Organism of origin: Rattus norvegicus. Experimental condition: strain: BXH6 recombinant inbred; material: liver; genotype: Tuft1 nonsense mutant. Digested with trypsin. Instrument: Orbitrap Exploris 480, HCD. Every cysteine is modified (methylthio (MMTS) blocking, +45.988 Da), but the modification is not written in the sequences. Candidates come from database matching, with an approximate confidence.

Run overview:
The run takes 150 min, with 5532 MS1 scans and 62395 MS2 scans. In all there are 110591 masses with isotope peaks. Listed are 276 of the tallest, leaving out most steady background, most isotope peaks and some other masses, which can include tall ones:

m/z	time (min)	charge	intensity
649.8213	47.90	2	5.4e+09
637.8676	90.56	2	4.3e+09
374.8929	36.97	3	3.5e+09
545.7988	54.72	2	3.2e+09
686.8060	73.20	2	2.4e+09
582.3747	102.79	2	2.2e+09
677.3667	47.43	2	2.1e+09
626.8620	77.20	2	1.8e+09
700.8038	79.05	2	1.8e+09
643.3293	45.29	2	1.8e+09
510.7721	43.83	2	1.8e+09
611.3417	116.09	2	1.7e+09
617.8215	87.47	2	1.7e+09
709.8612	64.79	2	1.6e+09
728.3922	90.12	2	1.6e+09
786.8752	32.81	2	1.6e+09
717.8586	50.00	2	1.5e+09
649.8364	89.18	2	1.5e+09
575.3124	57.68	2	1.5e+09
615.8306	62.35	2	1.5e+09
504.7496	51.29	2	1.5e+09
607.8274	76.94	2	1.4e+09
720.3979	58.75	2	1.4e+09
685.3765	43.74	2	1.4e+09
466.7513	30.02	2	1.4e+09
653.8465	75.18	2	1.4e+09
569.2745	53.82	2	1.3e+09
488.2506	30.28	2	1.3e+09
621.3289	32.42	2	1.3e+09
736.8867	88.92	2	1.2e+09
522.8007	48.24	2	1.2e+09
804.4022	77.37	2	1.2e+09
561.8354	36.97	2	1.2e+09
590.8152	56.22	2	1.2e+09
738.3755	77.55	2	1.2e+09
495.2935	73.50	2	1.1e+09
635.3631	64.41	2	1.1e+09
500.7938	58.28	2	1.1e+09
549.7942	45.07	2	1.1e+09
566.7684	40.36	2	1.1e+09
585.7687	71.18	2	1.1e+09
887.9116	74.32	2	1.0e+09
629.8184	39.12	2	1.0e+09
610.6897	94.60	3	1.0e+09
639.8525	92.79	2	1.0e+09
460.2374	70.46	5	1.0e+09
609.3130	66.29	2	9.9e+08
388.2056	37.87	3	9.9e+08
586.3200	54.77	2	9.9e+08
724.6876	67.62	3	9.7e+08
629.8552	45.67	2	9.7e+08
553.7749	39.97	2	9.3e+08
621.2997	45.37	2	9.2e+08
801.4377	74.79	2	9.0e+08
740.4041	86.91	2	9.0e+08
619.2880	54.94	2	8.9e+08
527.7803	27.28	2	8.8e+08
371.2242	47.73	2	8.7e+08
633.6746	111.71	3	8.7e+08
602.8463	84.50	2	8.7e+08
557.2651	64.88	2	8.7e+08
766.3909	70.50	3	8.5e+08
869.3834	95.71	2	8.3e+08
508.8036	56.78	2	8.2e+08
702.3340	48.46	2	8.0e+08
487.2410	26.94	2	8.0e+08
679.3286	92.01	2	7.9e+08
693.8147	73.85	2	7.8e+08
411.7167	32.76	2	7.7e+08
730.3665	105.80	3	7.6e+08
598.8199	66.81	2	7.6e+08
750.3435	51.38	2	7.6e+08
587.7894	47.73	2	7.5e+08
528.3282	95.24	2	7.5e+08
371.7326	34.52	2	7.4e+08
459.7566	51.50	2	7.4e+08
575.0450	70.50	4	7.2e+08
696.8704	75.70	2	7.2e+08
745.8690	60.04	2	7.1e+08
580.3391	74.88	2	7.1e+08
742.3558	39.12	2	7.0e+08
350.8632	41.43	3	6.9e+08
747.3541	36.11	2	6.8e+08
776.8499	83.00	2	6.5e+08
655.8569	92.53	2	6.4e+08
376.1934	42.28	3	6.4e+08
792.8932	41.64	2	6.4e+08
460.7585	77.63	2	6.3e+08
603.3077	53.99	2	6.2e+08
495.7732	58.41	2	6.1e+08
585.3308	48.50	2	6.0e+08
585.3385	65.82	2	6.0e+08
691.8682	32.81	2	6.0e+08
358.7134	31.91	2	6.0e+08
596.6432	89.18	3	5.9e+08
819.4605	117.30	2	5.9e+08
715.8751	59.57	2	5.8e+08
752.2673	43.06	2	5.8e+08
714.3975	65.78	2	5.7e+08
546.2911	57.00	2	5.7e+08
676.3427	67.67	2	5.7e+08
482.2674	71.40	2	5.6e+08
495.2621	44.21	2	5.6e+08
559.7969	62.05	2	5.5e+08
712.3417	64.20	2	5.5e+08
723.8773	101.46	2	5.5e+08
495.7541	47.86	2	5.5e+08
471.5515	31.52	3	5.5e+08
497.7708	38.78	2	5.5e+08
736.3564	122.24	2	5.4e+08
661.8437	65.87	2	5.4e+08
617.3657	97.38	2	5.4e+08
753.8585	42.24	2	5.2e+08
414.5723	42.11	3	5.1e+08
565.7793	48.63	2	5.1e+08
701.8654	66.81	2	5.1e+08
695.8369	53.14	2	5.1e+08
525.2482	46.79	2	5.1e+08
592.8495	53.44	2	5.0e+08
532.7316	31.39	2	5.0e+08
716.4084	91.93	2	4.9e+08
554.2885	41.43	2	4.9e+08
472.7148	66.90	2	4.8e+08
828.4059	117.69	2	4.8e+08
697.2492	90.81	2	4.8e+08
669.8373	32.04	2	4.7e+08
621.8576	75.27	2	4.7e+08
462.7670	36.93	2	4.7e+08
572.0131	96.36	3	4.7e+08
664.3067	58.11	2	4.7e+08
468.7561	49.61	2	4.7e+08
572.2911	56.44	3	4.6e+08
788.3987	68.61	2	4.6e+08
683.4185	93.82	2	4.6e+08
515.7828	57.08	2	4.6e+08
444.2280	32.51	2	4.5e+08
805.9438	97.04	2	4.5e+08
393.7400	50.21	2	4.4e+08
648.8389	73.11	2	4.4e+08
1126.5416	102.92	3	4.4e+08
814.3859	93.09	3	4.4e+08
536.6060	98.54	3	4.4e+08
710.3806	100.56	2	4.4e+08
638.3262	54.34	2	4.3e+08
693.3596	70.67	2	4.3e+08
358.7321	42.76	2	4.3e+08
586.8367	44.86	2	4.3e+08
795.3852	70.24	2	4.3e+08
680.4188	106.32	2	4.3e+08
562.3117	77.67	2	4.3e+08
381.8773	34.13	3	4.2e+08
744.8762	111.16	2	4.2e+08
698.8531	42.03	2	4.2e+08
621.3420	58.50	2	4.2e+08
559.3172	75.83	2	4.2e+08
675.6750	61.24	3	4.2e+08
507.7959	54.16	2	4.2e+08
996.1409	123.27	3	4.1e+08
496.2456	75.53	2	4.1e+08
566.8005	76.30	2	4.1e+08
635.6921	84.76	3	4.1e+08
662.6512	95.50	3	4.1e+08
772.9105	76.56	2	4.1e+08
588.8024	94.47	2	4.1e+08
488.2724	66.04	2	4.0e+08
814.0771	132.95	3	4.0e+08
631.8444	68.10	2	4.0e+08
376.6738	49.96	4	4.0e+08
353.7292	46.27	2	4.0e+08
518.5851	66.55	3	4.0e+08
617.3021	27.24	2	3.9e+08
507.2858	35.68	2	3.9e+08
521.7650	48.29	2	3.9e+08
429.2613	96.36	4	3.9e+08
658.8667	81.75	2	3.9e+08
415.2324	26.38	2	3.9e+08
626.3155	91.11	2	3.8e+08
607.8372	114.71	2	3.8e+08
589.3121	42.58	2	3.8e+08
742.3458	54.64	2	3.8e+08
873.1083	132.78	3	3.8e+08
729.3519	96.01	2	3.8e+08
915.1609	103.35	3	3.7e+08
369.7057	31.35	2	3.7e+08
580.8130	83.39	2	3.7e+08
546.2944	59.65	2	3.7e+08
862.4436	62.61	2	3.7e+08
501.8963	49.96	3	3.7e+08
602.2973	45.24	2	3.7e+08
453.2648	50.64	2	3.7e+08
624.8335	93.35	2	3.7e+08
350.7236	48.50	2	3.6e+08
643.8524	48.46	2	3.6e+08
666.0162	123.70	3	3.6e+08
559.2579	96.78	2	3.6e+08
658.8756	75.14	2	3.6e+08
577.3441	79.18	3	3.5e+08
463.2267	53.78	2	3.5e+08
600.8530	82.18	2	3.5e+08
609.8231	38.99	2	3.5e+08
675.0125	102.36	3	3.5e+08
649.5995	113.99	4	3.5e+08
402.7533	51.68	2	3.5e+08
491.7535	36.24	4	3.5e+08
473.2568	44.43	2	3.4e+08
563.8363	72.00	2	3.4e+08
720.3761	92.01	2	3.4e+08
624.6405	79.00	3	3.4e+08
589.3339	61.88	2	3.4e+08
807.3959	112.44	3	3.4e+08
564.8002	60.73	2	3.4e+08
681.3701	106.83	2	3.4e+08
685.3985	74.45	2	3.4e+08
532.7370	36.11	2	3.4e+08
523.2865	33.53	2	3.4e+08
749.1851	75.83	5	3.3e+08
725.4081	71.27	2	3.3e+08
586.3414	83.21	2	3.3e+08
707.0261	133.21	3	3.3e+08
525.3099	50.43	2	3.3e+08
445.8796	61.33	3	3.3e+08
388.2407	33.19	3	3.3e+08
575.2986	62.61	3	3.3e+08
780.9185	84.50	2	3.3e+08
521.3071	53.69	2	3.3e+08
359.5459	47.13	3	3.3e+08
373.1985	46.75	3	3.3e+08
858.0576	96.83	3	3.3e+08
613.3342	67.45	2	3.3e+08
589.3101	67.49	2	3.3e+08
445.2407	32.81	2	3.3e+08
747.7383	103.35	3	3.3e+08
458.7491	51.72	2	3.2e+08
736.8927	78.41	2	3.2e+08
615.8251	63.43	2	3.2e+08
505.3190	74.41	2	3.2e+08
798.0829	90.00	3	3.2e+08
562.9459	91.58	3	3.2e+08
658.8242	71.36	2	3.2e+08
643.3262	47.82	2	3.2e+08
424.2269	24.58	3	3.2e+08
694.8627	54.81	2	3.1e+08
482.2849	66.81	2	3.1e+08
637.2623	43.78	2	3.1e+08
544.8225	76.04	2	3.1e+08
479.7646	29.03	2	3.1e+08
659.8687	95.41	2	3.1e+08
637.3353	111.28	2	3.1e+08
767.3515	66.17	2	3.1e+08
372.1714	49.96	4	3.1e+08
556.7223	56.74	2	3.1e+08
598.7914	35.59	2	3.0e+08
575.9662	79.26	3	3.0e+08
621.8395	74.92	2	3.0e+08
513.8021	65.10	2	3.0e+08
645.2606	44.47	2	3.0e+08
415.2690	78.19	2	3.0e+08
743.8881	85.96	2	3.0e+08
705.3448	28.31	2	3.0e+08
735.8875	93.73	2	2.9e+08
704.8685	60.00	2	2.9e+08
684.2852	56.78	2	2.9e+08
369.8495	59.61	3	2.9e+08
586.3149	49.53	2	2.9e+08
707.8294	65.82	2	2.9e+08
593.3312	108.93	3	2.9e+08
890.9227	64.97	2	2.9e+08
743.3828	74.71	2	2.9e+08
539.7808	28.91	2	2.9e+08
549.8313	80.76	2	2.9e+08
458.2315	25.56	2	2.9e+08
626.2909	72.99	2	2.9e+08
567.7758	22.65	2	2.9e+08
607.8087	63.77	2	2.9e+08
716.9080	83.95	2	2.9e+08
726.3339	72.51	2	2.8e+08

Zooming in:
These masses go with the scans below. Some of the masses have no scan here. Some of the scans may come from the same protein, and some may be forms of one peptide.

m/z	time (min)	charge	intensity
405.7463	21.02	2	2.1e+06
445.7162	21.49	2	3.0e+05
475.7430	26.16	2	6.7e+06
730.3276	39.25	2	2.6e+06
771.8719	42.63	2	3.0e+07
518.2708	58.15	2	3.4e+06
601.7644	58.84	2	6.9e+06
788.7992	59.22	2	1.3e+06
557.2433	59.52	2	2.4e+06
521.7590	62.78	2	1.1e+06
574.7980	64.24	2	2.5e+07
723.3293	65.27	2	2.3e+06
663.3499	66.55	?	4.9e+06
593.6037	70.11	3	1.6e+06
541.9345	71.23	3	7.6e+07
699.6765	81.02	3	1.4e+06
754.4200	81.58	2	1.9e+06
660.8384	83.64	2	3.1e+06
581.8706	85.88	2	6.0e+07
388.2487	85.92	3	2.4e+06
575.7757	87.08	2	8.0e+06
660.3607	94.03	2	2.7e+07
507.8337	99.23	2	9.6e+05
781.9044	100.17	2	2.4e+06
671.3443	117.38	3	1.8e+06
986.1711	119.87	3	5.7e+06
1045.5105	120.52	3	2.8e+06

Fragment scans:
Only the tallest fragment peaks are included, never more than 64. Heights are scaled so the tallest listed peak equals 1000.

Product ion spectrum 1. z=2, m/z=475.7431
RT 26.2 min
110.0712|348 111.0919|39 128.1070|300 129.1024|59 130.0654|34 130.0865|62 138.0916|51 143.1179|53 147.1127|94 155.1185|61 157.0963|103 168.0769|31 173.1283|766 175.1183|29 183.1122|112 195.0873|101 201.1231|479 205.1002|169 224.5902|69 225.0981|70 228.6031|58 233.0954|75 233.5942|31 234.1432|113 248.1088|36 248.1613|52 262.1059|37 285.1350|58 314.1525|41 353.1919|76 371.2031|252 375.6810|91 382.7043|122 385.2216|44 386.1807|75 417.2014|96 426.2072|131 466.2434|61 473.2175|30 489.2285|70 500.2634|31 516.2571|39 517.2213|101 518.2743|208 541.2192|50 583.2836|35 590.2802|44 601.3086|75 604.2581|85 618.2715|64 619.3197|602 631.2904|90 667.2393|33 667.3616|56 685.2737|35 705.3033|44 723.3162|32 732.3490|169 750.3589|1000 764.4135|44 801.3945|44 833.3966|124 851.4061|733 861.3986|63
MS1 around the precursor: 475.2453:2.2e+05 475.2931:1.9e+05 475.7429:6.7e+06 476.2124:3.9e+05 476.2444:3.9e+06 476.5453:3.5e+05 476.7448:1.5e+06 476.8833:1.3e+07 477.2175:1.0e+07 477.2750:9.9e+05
Top candidate: VTMTFHSK
Match confidence: 0.99
Protein: Cysteine dioxygenase type 1 (Cdo1, P21816)
Fragment matches: 110.0712 Imm-H, 129.1024 y1-H2O, 130.0865 y1-NH3, 147.1127 y1, 173.1283 a2, 183.1122 b2-H2O, 201.1231 b2, 205.1002 TM-CO internal, 225.0981 HS internal, 233.0954 TM internal, 234.1432 y2, 285.1350 FH internal, 314.1525 b3-H2O, 353.1919 y3-H2O, 371.2031 y3, 375.6810 y6 2+, 386.1807 TFH internal, 417.2014 y7-H2O 2+, 426.2072 y7 2+, 500.2634 y4-H2O, 517.2213 MTFH internal, 518.2743 y4, 601.3086 y5-H2O, 619.3197 y5, 732.3490 y6-H2O, 750.3589 y6, 833.3966 y7-H2O, 851.4061 y7

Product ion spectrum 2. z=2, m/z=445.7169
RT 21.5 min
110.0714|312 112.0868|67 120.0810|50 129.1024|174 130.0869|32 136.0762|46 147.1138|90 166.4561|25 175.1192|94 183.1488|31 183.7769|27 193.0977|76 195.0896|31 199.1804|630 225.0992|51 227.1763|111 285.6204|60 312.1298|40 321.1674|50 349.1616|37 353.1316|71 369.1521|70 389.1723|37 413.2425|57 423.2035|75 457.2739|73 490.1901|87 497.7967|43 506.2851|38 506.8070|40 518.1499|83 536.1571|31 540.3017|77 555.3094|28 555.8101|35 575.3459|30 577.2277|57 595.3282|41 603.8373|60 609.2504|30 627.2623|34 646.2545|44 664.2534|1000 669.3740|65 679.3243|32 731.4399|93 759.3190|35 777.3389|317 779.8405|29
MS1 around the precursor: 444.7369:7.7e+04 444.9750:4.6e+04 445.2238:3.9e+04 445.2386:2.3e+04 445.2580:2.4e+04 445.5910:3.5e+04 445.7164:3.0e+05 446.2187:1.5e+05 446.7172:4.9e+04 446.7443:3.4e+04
Top candidate: IISSHGCK
Match confidence: 0.99
Protein: Sodium/potassium-transporting ATPase subunit alpha-2 (Atp1a2, P06686)
Fragment matches: 110.0714 Imm-H, 129.1024 y1-H2O, 130.0869 y1-NH3, 147.1138 y1, 195.0896 HG internal, 199.1804 a2, 225.0992 SH internal, 227.1763 b2, 312.1298 SSH internal, 353.1316 y3, 369.1521 SSHG internal, 389.1723 y7 2+, 490.1901 y4, 577.2277 y5, 595.3282 b6, 646.2545 y6-H2O, 664.2534 y6, 759.3190 y7-H2O, 777.3389 y7

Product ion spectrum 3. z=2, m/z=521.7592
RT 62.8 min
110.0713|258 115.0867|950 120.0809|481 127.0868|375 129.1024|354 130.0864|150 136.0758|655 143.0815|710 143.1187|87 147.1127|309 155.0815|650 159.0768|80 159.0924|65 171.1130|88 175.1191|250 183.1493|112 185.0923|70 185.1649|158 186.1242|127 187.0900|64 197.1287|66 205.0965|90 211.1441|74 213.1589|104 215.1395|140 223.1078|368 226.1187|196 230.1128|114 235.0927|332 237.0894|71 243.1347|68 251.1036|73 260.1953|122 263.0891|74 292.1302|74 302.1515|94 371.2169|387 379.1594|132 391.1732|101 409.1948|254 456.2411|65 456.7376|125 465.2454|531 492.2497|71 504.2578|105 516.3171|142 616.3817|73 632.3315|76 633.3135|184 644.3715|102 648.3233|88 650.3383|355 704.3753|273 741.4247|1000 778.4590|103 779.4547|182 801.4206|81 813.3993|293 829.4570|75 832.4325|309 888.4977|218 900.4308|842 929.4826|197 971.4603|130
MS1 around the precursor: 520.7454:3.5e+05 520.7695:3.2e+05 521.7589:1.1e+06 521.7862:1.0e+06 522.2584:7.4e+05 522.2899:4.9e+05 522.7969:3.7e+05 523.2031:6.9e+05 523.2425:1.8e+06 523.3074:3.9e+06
Top candidate: AASYQLCLK
Match confidence: 0.99
Protein: PDZ and LIM domain protein 3 (Pdlim3, Q66HS7)
Fragment matches: 115.0867 a2, 129.1024 y1-H2O, 130.0864 y1-NH3, 136.0758 Imm-Y, 143.0815 b2, 147.1127 y1, 230.1128 b3, 260.1953 y2, 379.1594 SYQ internal, 409.1948 y3, 633.3135 y5-NH3, 650.3383 y5, 813.3993 y6, 900.4308 y7, 971.4603 y8

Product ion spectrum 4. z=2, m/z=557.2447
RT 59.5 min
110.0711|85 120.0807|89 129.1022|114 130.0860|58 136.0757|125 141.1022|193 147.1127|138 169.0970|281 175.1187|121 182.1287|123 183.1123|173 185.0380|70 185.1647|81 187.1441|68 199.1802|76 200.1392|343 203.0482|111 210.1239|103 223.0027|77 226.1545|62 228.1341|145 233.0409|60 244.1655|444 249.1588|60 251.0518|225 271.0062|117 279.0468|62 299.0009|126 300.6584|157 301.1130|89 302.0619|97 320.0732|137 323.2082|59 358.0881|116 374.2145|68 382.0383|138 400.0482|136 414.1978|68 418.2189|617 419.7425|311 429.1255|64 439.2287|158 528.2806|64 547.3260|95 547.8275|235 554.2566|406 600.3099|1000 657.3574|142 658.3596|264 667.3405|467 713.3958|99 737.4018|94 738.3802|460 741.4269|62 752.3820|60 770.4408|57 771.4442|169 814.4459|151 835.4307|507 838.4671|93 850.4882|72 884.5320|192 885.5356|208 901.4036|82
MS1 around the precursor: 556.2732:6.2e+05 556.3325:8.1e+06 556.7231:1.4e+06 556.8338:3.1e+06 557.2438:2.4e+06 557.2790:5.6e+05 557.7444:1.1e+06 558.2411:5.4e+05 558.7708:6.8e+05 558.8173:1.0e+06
Top candidate: ECPAIDYTR
Match confidence: 0.90
Protein: MOB-like protein phocein (Mob4, Q9QYW3)
Fragment matches: 136.0757 Imm-Y, 175.1187 y1, 251.0518 a2, 279.0468 b2, 358.0881 b3-H2O, 418.2189 y7 2+, 429.1255 b4-H2O, 439.2287 y3, 554.2566 y4, 667.3405 y5, 738.3802 y6, 835.4307 y7
Looks chimeric with: CCTLPEAQR, 2+, precursor 556.72. Ions: 299.0009 b2, 374.2145 y3, 400.0482 b3, 600.3099 y5, 713.3958 y6, 814.4459 y7

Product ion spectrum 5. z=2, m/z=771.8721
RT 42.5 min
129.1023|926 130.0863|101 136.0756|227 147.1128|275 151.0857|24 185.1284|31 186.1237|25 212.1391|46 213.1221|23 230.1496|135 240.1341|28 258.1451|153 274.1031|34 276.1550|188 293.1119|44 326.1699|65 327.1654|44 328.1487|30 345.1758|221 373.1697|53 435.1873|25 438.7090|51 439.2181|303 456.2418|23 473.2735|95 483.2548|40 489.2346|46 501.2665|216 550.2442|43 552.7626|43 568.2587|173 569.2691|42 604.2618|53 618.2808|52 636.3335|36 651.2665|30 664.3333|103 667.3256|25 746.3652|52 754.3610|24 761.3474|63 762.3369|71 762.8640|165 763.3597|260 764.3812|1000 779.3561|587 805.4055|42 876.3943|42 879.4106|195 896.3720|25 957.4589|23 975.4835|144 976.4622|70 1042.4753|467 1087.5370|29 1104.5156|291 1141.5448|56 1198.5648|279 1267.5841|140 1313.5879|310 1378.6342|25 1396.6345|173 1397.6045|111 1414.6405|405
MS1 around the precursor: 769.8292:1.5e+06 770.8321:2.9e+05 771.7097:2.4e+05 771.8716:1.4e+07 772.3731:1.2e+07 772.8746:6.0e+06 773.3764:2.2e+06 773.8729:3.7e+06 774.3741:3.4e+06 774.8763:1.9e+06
Top candidate: KTDGVYDPVEYEK
Match confidence: 0.99
Protein: Alpha-aminoadipic semialdehyde synthase, mitochondrial (Aass, A2VCW9)
Fragment matches: 129.1023 y1-H2O, 130.0863 y1-NH3, 136.0756 Imm-Y, 147.1128 y1, 212.1391 b2-H2O, 213.1221 b2-NH3, 230.1496 b2, 258.1451 y2-H2O, 274.1031 TDG internal, 276.1550 y2, 293.1119 EY internal, 326.1699 PVE internal, 327.1654 b3-H2O, 328.1487 b3-NH3, 345.1758 b3, 373.1697 TDGV internal, 435.1873 DGVY internal, 438.7090 b8 2+, 439.2181 y3, 473.2735 a5, 483.2548 b5-H2O, 489.2346 PVEY internal, 501.2665 b5, 550.2442 y4-H2O, 552.7626 b10 2+, 568.2587 y4, 618.2808 PVEYE internal, 636.3335 a6, 664.3333 b6, 667.3256 y5, 746.3652 y6-H2O, 761.3474 b7-H2O, 762.3369 b7-NH3, 762.8640 parent-H2O 2+, 763.3597 parent-NH3 2+, 764.3812 y6, 779.3561 b7, 879.4106 y7, 957.4589 b9-H2O, 975.4835 b9, 1042.4753 y8, 1104.5156 b10, 1141.5448 y9, 1198.5648 y10, 1267.5841 b11, 1313.5879 y11, 1378.6342 b12-H2O, 1396.6345 b12, 1397.6045 y12-NH3, 1414.6405 y12

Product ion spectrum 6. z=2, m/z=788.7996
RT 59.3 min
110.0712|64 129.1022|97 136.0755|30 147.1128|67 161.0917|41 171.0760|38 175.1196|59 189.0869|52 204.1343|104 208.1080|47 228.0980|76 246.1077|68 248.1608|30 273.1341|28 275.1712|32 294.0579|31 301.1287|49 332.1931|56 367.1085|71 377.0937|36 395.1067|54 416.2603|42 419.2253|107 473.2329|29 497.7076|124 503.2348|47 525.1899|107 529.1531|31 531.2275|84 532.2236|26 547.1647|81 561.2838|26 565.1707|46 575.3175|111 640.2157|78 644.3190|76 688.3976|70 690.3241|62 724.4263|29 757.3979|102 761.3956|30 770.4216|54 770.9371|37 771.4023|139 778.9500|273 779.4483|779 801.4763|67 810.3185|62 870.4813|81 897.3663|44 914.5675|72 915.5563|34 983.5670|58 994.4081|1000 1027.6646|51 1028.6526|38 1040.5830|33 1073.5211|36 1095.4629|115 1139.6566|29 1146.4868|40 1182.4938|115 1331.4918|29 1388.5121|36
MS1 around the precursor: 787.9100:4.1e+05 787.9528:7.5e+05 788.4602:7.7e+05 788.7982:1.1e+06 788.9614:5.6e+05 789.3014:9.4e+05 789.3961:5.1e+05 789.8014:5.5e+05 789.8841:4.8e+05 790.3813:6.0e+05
Top candidate: TSGCSTPSGIDCGSGR
Match confidence: 0.99
Protein: PDZ and LIM domain protein 3 (Pdlim3, Q66HS7)
Fragment matches: 161.0917 a2, 171.0760 b2-H2O, 175.1196 y1, 189.0869 b2, 228.0980 b3-H2O, 246.1077 b3, 294.0579 SGC internal, 367.1085 a4, 377.0937 b4-H2O, 395.1067 b4, 497.7076 y10 2+, 525.1899 y5, 565.1707 b6-H2O, 640.2157 y6, 810.3185 y8, 897.3663 y9, 994.4081 y10, 1095.4629 y11, 1182.4938 y12, 1331.4918 y13, 1388.5121 y14

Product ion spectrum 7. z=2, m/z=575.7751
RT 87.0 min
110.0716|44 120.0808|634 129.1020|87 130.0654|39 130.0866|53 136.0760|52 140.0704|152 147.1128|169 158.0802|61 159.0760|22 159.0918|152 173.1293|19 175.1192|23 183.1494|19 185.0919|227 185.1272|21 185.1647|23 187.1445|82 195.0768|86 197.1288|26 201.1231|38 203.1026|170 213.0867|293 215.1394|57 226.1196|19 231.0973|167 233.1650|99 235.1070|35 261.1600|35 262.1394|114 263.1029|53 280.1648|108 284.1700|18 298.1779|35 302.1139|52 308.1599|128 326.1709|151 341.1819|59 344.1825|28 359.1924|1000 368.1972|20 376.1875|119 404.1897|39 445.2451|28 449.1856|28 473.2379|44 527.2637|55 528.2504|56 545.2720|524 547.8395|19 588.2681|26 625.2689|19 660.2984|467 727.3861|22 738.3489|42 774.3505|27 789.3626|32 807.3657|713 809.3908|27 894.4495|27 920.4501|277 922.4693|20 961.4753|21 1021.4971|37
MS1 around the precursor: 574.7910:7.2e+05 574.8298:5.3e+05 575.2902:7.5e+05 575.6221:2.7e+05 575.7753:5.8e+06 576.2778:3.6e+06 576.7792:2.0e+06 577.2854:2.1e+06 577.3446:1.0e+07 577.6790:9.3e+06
Top candidate: ETLFDWPDK
Match confidence: 0.99
Protein: Cysteine dioxygenase type 1 (Cdo1, P21816)
Fragment matches: 120.0808 Imm-F, 129.1020 y1-H2O, 130.0866 y1-NH3, 147.1128 y1, 159.0918 Imm-W, 187.1445 TL-CO internal, 197.1288 TL-H2O internal, 203.1026 a2, 213.0867 b2-H2O, 215.1394 TL internal, 231.0973 b2, 233.1650 LF-CO internal, 235.1070 FD-CO internal, 261.1600 LF internal, 262.1394 y2, 263.1029 FD internal, 302.1139 DW internal, 326.1709 b3-H2O, 341.1819 y3-H2O, 344.1825 b3, 359.1924 y3, 376.1875 LFD internal, 404.1897 y6 2+, 473.2379 b4-H2O, 527.2637 y4-H2O, 528.2504 y4-NH3, 545.2720 y4, 588.2681 b5-H2O, 660.2984 y5, 774.3505 b6-H2O, 789.3626 y6-H2O, 807.3657 y6, 920.4501 y7, 1021.4971 y8

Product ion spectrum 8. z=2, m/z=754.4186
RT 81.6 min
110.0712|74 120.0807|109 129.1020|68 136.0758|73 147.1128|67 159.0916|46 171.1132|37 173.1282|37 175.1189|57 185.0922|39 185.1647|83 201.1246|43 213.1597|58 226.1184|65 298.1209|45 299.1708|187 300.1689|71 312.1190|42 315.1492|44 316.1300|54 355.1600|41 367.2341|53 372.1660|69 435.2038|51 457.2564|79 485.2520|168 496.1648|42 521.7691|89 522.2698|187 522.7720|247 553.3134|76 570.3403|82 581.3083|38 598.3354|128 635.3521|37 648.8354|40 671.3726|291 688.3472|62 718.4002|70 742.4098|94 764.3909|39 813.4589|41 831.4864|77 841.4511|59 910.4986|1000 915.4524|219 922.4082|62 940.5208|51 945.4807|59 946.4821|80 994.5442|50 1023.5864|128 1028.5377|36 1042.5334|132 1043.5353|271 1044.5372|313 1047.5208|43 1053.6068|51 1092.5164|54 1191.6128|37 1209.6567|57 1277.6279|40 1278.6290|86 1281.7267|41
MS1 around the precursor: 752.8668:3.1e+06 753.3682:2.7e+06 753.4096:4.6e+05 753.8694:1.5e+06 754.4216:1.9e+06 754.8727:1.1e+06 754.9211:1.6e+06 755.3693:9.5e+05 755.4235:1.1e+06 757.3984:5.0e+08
Top candidate: LGQWLPAAPGQLEK
Match confidence: 0.99
Protein: Elastin microfibril interfacer 1 (Emilin1, A0A8I6AGS7)
Fragment matches: 129.1020 y1-H2O, 147.1128 y1, 159.0916 Imm-W, 171.1132 b2, 226.1184 APG internal, 299.1708 b3, 372.1660 GQW internal, 457.2564 a4, 485.2520 b4, 522.2698 PAAPGQ internal, 570.3403 a5, 581.3083 b5-NH3, 598.3354 b5, 671.3726 y6, 742.4098 y7, 910.4986 y9, 1023.5864 y10, 1209.6567 y11

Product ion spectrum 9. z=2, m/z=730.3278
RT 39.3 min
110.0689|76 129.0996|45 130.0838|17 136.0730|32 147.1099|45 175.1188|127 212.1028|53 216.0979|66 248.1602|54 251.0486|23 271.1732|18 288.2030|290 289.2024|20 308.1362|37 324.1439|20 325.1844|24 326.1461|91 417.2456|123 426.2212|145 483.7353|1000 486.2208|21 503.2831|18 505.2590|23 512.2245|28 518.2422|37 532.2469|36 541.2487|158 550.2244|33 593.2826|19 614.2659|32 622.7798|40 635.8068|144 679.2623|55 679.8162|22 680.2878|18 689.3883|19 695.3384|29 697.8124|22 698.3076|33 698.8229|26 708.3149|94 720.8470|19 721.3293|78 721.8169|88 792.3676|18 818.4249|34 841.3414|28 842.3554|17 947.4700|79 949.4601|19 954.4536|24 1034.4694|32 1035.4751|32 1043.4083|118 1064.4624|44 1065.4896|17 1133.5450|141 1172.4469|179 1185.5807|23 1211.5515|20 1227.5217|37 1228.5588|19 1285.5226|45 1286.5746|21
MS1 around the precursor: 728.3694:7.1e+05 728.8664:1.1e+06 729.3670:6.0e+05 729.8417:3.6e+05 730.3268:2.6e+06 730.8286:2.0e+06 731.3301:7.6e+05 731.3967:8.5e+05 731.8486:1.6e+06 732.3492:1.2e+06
Top candidate: TNYDDRYDEIR
Match confidence: 0.99
Protein: Large ribosomal subunit protein eL8 (Rpl7a, P62425) (or a close relative)
Fragment matches: 175.1188 y1, 216.0979 b2, 271.1732 y2-NH3, 288.2030 y2, 417.2456 y3, 426.2212 y6 2+, 483.7353 y7 2+, 532.2469 y8-H2O 2+, 541.2487 y8 2+, 550.2244 YDDR internal, 614.2659 y9-NH3 2+, 622.7798 y9 2+, 695.3384 y5, 721.8169 parent-NH3 2+, 1043.4083 b8, 1064.4624 y8-NH3, 1172.4469 b9, 1227.5217 y9-NH3, 1285.5226 b10

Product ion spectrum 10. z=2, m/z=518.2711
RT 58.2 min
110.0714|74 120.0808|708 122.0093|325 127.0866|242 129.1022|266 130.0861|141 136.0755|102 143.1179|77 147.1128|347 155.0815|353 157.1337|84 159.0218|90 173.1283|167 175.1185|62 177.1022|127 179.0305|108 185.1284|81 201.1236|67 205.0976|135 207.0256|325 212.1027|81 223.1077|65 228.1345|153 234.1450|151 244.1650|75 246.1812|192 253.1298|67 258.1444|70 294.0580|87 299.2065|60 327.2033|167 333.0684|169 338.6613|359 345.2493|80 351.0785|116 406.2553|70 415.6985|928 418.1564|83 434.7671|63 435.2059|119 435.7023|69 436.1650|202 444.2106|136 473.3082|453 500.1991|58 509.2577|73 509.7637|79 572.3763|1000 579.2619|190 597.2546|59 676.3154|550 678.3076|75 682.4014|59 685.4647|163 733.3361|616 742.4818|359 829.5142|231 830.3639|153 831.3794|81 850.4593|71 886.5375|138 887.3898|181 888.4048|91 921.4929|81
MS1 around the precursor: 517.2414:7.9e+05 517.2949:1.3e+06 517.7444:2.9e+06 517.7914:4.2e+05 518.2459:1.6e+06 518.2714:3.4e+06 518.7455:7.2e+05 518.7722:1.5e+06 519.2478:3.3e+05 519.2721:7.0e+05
Top candidate: CGSGIVGAVVK
Match confidence: 0.99
Protein: PDZ and LIM domain protein 3 (Pdlim3, Q66HS7)
Fragment matches: 122.0093 a1, 129.1022 y1-H2O, 130.0861 y1-NH3, 147.1128 y1, 179.0305 a2, 207.0256 b2, 228.1345 VGA internal, 246.1812 y2, 258.1444 SGI internal, 294.0580 b3, 327.2033 GIVG internal, 333.0684 b4-H2O, 345.2493 y3, 351.0785 b4, 406.2553 y9-H2O 2+, 434.7671 y10-H2O 2+, 473.3082 y5, 572.3763 y6, 685.4647 y7, 742.4818 y8, 829.5142 y9, 886.5375 y10

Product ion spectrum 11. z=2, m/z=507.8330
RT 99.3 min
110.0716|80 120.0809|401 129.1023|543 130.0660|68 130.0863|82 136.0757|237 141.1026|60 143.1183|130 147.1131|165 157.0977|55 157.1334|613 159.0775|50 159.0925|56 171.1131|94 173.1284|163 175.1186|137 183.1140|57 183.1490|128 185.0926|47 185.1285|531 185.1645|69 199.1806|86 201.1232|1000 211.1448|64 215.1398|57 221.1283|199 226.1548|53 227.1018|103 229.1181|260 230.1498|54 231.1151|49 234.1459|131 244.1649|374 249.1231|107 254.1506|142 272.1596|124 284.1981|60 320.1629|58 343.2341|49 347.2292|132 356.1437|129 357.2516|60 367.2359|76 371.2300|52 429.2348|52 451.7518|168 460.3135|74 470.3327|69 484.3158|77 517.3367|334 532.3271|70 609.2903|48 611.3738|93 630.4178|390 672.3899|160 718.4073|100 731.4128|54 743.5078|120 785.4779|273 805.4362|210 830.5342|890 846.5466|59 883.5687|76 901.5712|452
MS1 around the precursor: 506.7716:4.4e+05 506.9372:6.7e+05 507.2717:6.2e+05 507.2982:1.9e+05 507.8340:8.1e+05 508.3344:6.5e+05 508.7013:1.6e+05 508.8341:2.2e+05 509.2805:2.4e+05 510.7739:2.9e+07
Top candidate: IASLLGLLSK
Match confidence: 0.99
Protein: Integrator complex subunit 4 (Ints4, A0ABK0LSN0)
Fragment matches: 129.1023 y1-H2O, 130.0863 y1-NH3, 143.1183 LG-CO internal, 147.1131 y1, 157.1334 a2, 159.0775 AS internal, 171.1131 LG internal, 173.1284 SL-CO internal, 183.1140 SL-H2O internal, 185.1285 b2, 201.1232 SL internal, 234.1459 y2, 244.1649 a3, 254.1506 b3-H2O, 272.1596 b3, 284.1981 LLG internal, 347.2292 y3, 367.2359 b4-H2O, 371.2300 SLLG internal, 460.3135 y4, 517.3367 y5, 630.4178 y6, 743.5078 y7, 830.5342 y8, 883.5687 y9-H2O, 901.5712 y9

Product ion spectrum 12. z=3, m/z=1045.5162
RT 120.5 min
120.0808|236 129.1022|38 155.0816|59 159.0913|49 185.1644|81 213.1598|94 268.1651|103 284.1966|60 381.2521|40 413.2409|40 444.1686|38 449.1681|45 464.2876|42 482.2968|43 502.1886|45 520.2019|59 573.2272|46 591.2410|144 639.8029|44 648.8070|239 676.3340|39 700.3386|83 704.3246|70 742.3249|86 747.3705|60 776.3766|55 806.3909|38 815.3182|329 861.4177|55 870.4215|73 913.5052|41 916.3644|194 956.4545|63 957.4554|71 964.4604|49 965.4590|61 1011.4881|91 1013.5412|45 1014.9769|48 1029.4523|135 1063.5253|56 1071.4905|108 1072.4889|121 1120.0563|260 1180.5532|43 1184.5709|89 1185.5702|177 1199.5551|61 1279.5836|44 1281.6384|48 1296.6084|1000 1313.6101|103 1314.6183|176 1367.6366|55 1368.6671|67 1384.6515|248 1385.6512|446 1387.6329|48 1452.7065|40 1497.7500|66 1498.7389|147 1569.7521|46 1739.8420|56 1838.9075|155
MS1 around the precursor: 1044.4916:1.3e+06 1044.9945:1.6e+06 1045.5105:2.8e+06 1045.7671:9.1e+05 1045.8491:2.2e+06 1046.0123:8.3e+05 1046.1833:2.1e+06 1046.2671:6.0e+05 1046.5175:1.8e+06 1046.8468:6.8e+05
Top candidate: VLAEFDTPGHTLSWGAGVPGLLTPCYSGSR
Match confidence: 0.90
Protein: Beta-hexosaminidase subunit alpha (Hexa, Q641X3)
Fragment matches: 120.0808 Imm-F, 155.0816 PG internal, 159.0913 Imm-W, 185.1644 a2, 213.1598 b2, 268.1651 PGL internal, 284.1966 b3, 381.2521 PGLL internal, 413.2409 b4, 482.2968 PGLLT internal, 639.8029 y12-H2O 2+, 648.8070 y12 2+, 776.3766 b7, 806.3909 b15 2+, 815.3182 y7, 861.4177 b17-H2O 2+, 870.4215 b17 2+, 916.3644 y8, 1029.4523 y9, 1199.5551 y11, 1279.5836 y12-NH3, 1281.6384 b12, 1296.6084 y12, 1368.6671 b13, 1452.7065 y14, 1739.8420 b17, 1838.9075 b18
Looks chimeric with: AAFDDAIAELDTLSEESYK, 2+, precursor 1044.49. Ions: 520.2019 b5, 591.2410 b6, 704.3246 b7, 742.3249 y6, 956.4545 y8, 1071.4905 y9, 1184.5709 y10, 1313.6101 y11, 1384.6515 y12

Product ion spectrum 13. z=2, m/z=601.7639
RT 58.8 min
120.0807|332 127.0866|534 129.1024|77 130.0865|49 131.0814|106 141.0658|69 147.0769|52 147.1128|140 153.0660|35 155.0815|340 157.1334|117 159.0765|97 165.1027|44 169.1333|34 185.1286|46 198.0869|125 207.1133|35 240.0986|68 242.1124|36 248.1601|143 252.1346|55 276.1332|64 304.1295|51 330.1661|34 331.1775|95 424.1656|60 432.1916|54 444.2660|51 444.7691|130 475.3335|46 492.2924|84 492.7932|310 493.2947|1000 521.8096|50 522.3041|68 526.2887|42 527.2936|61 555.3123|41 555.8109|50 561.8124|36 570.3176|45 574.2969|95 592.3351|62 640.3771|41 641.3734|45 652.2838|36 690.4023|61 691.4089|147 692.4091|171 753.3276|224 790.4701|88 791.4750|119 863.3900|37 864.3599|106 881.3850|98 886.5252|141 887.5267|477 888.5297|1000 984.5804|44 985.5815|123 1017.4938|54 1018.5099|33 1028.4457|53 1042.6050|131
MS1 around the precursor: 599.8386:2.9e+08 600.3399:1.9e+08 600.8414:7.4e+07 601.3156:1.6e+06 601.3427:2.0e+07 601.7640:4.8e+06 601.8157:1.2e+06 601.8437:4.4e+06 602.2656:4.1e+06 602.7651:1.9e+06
Top candidate: SSFQTDLCQK
Match confidence: 0.99
Protein: Solute carrier organic anion transporter family member 2A1 (Slco2a1, Q00910)
Fragment matches: 120.0807 Imm-F, 129.1024 y1-H2O, 130.0865 y1-NH3, 147.0769 a2, 147.1128 y1, 304.1295 b3-H2O, 424.1656 y3, 432.1916 b4-H2O, 652.2838 y5, 753.3276 y6, 863.3900 y7-H2O, 864.3599 y7-NH3, 881.3850 y7, 1028.4457 y8

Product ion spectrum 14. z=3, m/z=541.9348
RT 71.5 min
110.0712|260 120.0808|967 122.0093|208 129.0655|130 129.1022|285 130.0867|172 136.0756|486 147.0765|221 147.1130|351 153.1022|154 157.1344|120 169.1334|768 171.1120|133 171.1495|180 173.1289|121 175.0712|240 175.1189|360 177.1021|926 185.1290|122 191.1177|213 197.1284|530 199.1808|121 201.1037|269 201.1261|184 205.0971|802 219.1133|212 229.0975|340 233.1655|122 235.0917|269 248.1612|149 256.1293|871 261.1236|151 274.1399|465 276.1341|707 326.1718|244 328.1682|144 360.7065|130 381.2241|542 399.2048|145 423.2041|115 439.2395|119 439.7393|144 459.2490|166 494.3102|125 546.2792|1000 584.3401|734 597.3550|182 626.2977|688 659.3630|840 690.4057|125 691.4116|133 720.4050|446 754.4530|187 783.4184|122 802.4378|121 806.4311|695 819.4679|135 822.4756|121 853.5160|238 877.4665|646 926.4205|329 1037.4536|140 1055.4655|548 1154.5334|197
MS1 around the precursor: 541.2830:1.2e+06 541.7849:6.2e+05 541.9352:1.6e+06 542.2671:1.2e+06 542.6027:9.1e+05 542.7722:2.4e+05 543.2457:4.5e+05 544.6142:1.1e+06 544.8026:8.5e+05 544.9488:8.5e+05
Top candidate: SSVVPVEGCPELPHK
Match confidence: 0.99
Protein: Alpha-aminoadipic semialdehyde synthase, mitochondrial (Aass, A2VCW9)
Fragment matches: 110.0712 Imm-H, 129.1022 y1-H2O, 130.0867 y1-NH3, 147.0765 a2, 147.1130 y1, 175.0712 b2, 191.1177 y3 2+, 256.1293 b3-H2O, 274.1399 b3, 326.1718 PVE internal, 360.7065 y6 2+, 381.2241 y3, 494.3102 y4, 626.2977 y11 2+, 720.4050 y6, 926.4205 y8, 1037.4536 y9-H2O, 1055.4655 y9, 1154.5334 y10

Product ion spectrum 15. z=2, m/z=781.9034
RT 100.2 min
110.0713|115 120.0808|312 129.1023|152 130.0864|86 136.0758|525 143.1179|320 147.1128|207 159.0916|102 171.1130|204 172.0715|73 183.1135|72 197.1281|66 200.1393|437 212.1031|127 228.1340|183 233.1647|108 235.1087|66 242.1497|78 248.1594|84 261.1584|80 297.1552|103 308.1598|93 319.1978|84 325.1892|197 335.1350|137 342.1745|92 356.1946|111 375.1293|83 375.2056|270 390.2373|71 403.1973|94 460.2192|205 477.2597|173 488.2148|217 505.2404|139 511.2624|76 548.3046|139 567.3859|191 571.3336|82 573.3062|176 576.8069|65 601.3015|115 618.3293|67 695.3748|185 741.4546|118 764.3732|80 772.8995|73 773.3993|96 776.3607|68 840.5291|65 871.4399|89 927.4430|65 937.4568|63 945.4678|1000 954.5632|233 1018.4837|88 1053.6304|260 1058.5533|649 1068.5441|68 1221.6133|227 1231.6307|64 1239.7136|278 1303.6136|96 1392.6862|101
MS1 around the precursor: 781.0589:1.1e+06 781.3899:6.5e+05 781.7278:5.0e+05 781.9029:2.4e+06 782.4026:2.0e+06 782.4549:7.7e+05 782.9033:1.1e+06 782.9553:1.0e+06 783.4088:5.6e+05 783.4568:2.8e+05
Top candidate: GLGNYLYSFASAATK
Match confidence: 0.99
Protein: Synapse-associated protein 1 (Syap1, A6K2N4)
Fragment matches: 120.0808 Imm-F, 129.1023 y1-H2O, 130.0864 y1-NH3, 136.0758 Imm-Y, 143.1179 a2, 147.1128 y1, 171.1130 b2, 172.0715 GN internal, 200.1393 a3, 228.1340 b3, 235.1087 SF internal, 248.1594 y2, 319.1978 y3, 335.1350 GNY internal, 342.1745 b4, 390.2373 y4, 488.2148 b5-NH3, 505.2404 b5, 548.3046 y6, 601.3015 b6-NH3, 618.3293 b6, 695.3748 y7, 772.8995 parent-H2O 2+, 773.3993 parent-H2O 2+ isotope, 945.4678 y9, 1058.5533 y10, 1221.6133 y11, 1392.6862 y13

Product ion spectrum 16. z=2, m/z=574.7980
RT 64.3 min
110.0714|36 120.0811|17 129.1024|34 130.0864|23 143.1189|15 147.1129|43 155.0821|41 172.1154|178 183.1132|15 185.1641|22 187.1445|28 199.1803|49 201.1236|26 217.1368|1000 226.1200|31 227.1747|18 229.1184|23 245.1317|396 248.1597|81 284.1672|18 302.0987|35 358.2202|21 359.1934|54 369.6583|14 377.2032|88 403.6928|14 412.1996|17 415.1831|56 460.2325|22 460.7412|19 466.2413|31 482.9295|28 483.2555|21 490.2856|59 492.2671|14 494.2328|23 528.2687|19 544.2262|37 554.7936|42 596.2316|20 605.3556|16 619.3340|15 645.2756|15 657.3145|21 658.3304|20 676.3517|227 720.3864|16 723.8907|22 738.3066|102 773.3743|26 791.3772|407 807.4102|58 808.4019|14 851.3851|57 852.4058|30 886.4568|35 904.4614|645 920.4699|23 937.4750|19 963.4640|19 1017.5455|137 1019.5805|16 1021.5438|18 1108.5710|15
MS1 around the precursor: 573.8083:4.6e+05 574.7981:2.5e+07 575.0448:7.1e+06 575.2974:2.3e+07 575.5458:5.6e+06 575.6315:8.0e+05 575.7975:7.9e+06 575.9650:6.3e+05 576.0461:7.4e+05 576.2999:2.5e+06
Top candidate: MLLDGEIETK
Match confidence: 0.99
Protein: Alpha-aminoadipic semialdehyde synthase, mitochondrial (Aass, A2VCW9)
Fragment matches: 129.1024 y1-H2O, 130.0864 y1-NH3, 147.1129 y1, 199.1803 LL-CO internal, 201.1236 LD-CO internal, 217.1368 a2, 227.1747 LL internal, 229.1184 LD internal, 245.1317 b2, 248.1597 y2, 302.0987 DGE internal, 359.1934 y3-H2O, 377.2032 y3, 415.1831 LDGE internal, 490.2856 y4, 619.3340 y5, 676.3517 y6, 773.3743 y7-H2O, 791.3772 y7, 886.4568 y8-H2O, 904.4614 y8, 1017.5455 y9

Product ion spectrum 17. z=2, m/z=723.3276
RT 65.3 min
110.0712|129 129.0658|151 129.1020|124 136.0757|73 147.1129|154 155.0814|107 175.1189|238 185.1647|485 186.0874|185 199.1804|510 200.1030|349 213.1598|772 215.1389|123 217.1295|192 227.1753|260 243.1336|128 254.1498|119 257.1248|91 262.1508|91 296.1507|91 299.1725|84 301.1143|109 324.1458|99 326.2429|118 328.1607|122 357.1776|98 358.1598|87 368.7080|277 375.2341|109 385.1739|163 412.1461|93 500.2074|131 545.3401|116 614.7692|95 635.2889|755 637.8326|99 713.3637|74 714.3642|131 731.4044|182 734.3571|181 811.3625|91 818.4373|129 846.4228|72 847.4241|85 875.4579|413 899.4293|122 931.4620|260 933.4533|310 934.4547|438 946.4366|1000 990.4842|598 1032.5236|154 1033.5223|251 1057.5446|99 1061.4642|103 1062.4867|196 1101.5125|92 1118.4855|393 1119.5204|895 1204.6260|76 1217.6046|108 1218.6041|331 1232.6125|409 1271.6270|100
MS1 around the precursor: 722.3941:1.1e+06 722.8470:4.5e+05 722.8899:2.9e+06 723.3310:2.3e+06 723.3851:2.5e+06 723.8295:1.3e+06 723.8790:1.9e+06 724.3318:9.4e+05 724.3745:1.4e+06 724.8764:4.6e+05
Top candidate: AGAQGDPDVPECLK
Match confidence: 0.99
Protein: E3 ubiquitin-protein ligase UBR4 (Ubr4, Q2TL32)
Fragment matches: 129.0658 b2, 129.1020 y1-H2O, 147.1129 y1, 200.1030 b3, 257.1248 GAQ internal, 301.1143 QGD internal, 328.1607 b4, 500.2074 b6, 614.7692 y11-H2O 2+, 635.2889 y5, 734.3571 y6, 811.3625 b9, 946.4366 y8, 1061.4642 y9, 1118.4855 y10
Looks chimeric with: VLIEDGSGEAVLSR, 2+, precursor 722.89. Ions: 175.1189 y1, 213.1598 b2, 262.1508 y2, 326.2429 b3, 375.2341 y3, 545.3401 y5, 714.3642 b7, 731.4044 y7, 818.4373 y8, 875.4579 y9, 990.4842 y10, 1119.5204 y11, 1232.6125 y12

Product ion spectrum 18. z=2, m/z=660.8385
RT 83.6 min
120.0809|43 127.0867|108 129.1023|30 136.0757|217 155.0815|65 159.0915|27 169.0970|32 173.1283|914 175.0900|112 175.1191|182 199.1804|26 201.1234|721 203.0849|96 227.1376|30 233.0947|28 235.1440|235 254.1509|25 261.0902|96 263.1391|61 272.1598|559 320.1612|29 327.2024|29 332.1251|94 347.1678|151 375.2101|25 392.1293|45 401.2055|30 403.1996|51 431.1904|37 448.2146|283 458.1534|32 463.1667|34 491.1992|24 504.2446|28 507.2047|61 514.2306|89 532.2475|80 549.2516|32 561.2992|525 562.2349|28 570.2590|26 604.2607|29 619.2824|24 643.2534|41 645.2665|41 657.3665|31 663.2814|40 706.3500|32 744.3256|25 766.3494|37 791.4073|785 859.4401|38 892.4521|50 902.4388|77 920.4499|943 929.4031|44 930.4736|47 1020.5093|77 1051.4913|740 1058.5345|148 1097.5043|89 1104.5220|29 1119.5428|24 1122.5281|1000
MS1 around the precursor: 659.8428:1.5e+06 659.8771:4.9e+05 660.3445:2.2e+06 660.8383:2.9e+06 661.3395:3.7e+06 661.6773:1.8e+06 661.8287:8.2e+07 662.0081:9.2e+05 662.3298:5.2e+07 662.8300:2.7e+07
Top candidate: YVGAAAMYFISK
Match confidence: 0.90
Protein: Prostaglandin E synthase 2 (Ptges2, D4AE56)
Fragment matches: 120.0809 Imm-F, 129.1023 y1-H2O, 136.0757 Imm-Y, 235.1440 a2, 263.1391 b2, 320.1612 b3, 657.3665 y5, 859.4401 y7, 930.4736 y8, 1058.5345 y10

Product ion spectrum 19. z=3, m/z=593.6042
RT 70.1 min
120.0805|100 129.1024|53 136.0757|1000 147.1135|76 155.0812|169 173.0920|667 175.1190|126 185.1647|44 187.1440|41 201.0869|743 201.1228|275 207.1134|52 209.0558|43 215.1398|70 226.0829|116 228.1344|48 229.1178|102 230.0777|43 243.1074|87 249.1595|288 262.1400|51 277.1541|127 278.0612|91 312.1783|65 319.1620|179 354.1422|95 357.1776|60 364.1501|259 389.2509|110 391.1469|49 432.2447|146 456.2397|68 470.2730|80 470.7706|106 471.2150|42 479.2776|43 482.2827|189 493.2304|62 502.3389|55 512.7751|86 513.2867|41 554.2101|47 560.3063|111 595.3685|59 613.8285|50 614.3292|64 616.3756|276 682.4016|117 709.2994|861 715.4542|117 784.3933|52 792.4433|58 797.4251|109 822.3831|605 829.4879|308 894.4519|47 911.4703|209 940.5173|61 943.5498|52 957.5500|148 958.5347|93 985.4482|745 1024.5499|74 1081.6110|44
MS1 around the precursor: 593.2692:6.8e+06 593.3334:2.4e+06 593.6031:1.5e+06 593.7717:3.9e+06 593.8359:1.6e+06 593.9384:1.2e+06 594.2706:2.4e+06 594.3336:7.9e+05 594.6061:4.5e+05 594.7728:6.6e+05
Top candidate: ENQCAYINDSIGLHR
Match confidence: 0.99
Protein: Cysteine dioxygenase type 1 (Cdo1, P21816)
Fragment matches: 136.0757 Imm-Y, 175.1190 y1, 226.0829 b2-H2O, 312.1783 y2, 354.1422 b3-H2O, 456.2397 y8 2+, 482.2827 y4, 512.7751 y9 2+, 595.3685 y5, 682.4016 y6, 797.4251 y7, 894.4519 y8-NH3, 911.4703 y8, 1024.5499 y9
Looks chimeric with: AEYLCQIGDK, 2+, precursor 593.27. Ions: 147.1135 y1, 201.0869 b2, 262.1400 y2, 319.1620 y3, 364.1501 b3, 432.2447 y4, 560.3063 y5, 709.2994 y6, 822.3831 y7, 985.4482 y8

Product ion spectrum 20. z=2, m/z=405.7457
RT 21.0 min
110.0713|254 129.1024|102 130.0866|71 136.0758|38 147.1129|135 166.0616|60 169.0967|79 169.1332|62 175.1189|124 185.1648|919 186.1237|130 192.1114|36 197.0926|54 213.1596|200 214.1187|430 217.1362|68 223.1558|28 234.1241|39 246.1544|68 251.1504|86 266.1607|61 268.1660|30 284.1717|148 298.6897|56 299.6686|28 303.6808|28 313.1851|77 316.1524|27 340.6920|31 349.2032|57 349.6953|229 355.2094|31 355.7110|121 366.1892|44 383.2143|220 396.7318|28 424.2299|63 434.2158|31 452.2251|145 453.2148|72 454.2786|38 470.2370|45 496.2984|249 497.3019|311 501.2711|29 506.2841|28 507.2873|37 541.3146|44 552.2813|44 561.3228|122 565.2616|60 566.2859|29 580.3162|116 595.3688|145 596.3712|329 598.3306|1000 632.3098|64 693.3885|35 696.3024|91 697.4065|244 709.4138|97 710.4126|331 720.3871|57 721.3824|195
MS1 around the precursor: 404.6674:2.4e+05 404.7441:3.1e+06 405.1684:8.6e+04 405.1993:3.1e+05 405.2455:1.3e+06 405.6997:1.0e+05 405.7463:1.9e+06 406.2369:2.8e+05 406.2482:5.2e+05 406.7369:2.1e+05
Top candidate: LVGSGLHK
Match confidence: 0.99
Protein: Elastin microfibril interfacer 1 (Emilin1, A0A8I6AGS7)
Fragment matches: 110.0713 Imm-H, 129.1024 y1-H2O, 130.0866 y1-NH3, 147.1129 y1, 185.1648 a2, 213.1596 b2, 266.1607 y2-H2O, 284.1717 y2, 299.6686 y6 2+, 340.6920 y7-NH3 2+, 349.2032 y7 2+, 454.2786 y4, 541.3146 y5, 580.3162 y6-H2O, 598.3306 y6

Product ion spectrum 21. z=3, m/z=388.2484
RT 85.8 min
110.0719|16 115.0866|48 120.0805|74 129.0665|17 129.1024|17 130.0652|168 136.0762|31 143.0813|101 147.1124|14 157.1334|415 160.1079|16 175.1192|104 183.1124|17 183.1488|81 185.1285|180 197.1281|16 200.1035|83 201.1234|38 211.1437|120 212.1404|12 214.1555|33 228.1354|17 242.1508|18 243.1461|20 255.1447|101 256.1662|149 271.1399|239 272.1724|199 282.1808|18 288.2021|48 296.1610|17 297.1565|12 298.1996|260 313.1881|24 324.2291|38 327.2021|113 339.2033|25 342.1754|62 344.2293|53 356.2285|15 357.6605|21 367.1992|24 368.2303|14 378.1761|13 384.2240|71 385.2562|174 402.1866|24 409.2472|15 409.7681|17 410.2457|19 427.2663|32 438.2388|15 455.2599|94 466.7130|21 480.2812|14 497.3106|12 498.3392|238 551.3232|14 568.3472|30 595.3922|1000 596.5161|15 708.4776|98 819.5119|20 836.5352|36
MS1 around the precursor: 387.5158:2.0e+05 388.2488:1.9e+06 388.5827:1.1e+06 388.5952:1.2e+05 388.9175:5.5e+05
Top candidate: ALAAQLPLIPR
Match confidence: 0.99
Protein: Oxaloacetate tautomerase Fahd2a, mitochondrial (Fahd2a, B2RYW9)
Fragment matches: 115.0866 AA-CO internal, 143.0813 AA internal, 157.1334 a2, 175.1192 y1, 183.1488 LP-CO internal, 185.1285 b2, 200.1035 AQ internal, 211.1437 LP internal, 214.1555 QL-CO internal, 242.1508 QL internal, 255.1447 y2-NH3, 256.1662 b3, 271.1399 AAQ internal, 272.1724 y2, 298.1996 y5 2+, 313.1881 AQL internal, 324.2291 LPL internal, 327.2021 b4, 339.2033 QLP internal, 368.2303 y3-NH3, 384.2240 LAAQ internal, 385.2562 y3, 427.2663 a5, 438.2388 b5-NH3, 455.2599 b5, 498.3392 y4, 551.3232 b6-NH3, 568.3472 b6, 595.3922 y5, 708.4776 y6, 819.5119 y7-NH3, 836.5352 y7

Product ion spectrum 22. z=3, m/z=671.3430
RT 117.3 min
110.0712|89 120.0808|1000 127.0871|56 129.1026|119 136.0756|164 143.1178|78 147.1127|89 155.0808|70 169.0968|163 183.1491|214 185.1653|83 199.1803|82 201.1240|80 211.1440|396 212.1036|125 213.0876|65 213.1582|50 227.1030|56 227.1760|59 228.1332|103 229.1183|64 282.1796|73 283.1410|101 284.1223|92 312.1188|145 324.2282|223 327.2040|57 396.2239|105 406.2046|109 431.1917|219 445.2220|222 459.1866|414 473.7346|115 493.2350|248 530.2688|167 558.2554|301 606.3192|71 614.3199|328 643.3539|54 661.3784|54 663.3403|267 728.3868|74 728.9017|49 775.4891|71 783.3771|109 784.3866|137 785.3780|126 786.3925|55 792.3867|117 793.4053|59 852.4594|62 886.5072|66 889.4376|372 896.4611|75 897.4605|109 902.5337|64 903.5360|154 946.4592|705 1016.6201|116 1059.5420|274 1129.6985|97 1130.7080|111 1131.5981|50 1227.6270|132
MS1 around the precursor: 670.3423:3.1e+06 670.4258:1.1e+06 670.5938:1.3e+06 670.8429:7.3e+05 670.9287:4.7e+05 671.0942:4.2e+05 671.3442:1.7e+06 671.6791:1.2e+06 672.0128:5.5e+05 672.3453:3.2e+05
Top candidate: (-17.03)-QEAFVLNPAIGPEGLSGSSR
Match confidence: 0.99
Protein: Glucokinase regulatory protein (Gckr, Q07071)
Fragment matches: 120.0808 Imm-F, 127.0871 GP-CO internal, 155.0808 GP internal, 169.0968 PA internal, 185.1653 VL-CO internal, 201.1240 LS internal, 212.1036 NP internal, 213.0876 a2, 213.1582 VL internal, 227.1030 PE internal, 228.1332 LN internal, 282.1796 PAI internal, 283.1410 NPA internal, 284.1223 a3, 312.1188 b3, 327.2040 VLN internal, 396.2239 LNPA internal, 406.2046 y4, 431.1917 a4, 445.2220 y9 2+, 459.1866 b4, 473.7346 y10 2+, 493.2350 y5, 558.2554 b5, 606.3192 y6, 614.3199 y13 2+, 663.3403 y7, 785.3780 b7, 792.3867 y8, 889.4376 y9, 946.4592 y10, 1059.5420 y11, 1227.6270 y13

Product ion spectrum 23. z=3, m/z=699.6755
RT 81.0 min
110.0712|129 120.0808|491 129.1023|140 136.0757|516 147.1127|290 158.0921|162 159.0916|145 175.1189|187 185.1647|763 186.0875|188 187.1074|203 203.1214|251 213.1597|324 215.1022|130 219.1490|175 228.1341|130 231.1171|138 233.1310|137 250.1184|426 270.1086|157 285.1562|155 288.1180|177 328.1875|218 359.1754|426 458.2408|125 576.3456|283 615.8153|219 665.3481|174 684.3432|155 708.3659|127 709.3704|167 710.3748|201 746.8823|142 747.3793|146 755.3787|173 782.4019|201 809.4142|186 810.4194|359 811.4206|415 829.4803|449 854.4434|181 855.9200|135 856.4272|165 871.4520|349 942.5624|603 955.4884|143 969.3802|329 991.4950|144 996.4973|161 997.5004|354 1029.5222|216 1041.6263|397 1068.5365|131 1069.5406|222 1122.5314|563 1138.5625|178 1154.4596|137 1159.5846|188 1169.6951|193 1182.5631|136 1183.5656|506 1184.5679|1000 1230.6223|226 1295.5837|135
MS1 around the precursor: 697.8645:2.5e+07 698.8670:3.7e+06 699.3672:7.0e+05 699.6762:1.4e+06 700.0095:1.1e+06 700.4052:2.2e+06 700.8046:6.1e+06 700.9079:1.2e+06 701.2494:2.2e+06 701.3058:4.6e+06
Top candidate: ATDVM(+15.99)AYVAGFTVAHDVSAR
Match confidence: 0.99
Protein: Oxaloacetate tautomerase Fahd2a, mitochondrial (Fahd2a, B2RYW9)
Fragment matches: 110.0712 Imm-H, 120.0808 Imm-F, 136.0757 Imm-Y, 158.0921 y1-NH3, 175.1189 y1, 228.1341 VAG internal, 270.1086 b3-H2O, 288.1180 b3, 615.8153 y12 2+, 665.3481 y13 2+, 684.3432 y6, 746.8823 y14 2+, 747.3793 y14 2+ isotope, 755.3787 y7, 782.4019 y15 2+, 854.4434 y8, 855.9200 y16 2+, 856.4272 y16 2+ isotope, 955.4884 y9, 1159.5846 y11, 1230.6223 y12
Looks chimeric with: VMQVLNADAIVVK, 2+, precursor 700.40. Ions: 147.1127 y1, 231.1171 b2, 359.1754 b3, 458.2408 b4, 829.4803 y8, 942.5624 y9, 1041.6263 y10, 1169.6951 y11

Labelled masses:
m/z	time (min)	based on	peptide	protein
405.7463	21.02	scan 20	LVGSGLHK	Emilin1
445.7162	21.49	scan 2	IISSHGCK	Atp1a2
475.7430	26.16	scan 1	VTMTFHSK	Cdo1
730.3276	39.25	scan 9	TNYDDRYDEIR	Rpl7a (or a close relative)
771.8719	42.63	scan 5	KTDGVYDPVEYEK	Aass
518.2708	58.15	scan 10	CGSGIVGAVVK	Pdlim3
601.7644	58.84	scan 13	SSFQTDLCQK	Slco2a1
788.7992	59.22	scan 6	TSGCSTPSGIDCGSGR	Pdlim3
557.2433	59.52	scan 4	ECPAIDYTR	Mob4
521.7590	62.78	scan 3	AASYQLCLK	Pdlim3
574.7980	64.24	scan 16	MLLDGEIETK	Aass
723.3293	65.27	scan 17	AGAQGDPDVPECLK	Ubr4
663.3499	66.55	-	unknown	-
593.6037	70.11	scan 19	ENQCAYINDSIGLHR	Cdo1
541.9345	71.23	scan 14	SSVVPVEGCPELPHK	Aass
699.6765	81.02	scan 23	ATDVM(+15.99)AYVAGFTVAHDVSAR	Fahd2a
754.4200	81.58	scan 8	LGQWLPAAPGQLEK	Emilin1
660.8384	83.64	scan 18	YVGAAAMYFISK	Ptges2
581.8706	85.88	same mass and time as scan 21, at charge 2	ALAAQLPLIPR	Fahd2a
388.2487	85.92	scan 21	ALAAQLPLIPR	Fahd2a
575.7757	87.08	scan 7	ETLFDWPDK	Cdo1
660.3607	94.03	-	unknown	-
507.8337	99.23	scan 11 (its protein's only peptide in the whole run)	IASLLGLLSK	Ints4 (rests on one peptide)
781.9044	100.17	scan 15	GLGNYLYSFASAATK	Syap1
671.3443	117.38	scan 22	(-17.03)-QEAFVLNPAIGPEGLSGSSR	Gckr
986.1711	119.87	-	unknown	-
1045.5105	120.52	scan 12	VLAEFDTPGHTLSWGAGVPGLLTPCYSGSR	Hexa

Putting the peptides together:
- Scans 1, 7 and 19: 3 peptides of Cysteine dioxygenase type 1 (Cdo1, P21816). These scans cover residues 104-112, 127-141 and 177-184 of its 200 residues.
- Scans 3, 6 and 10: 3 peptides of PDZ and LIM domain protein 3 (Pdlim3, Q66HS7). These scans cover residues 71-79, 131-146 and 295-305 of its 362 residues.
- Scans 5, 14 and 16: 3 peptides of Alpha-aminoadipic semialdehyde synthase, mitochondrial (Aass, A2VCW9). These scans cover residues 274-286, 334-348 and 884-893 of its 926 residues.
- Scans 8 and 20: 2 peptides of Elastin microfibril interfacer 1 (Emilin1, A0A8I6AGS7). These scans cover residues 483-496 and 561-568 of its 1064 residues.
- Scans 21 and 23: 2 peptides of Oxaloacetate tautomerase Fahd2a, mitochondrial (Fahd2a, B2RYW9). These scans cover residues 83-93 and 175-194 of its 313 residues.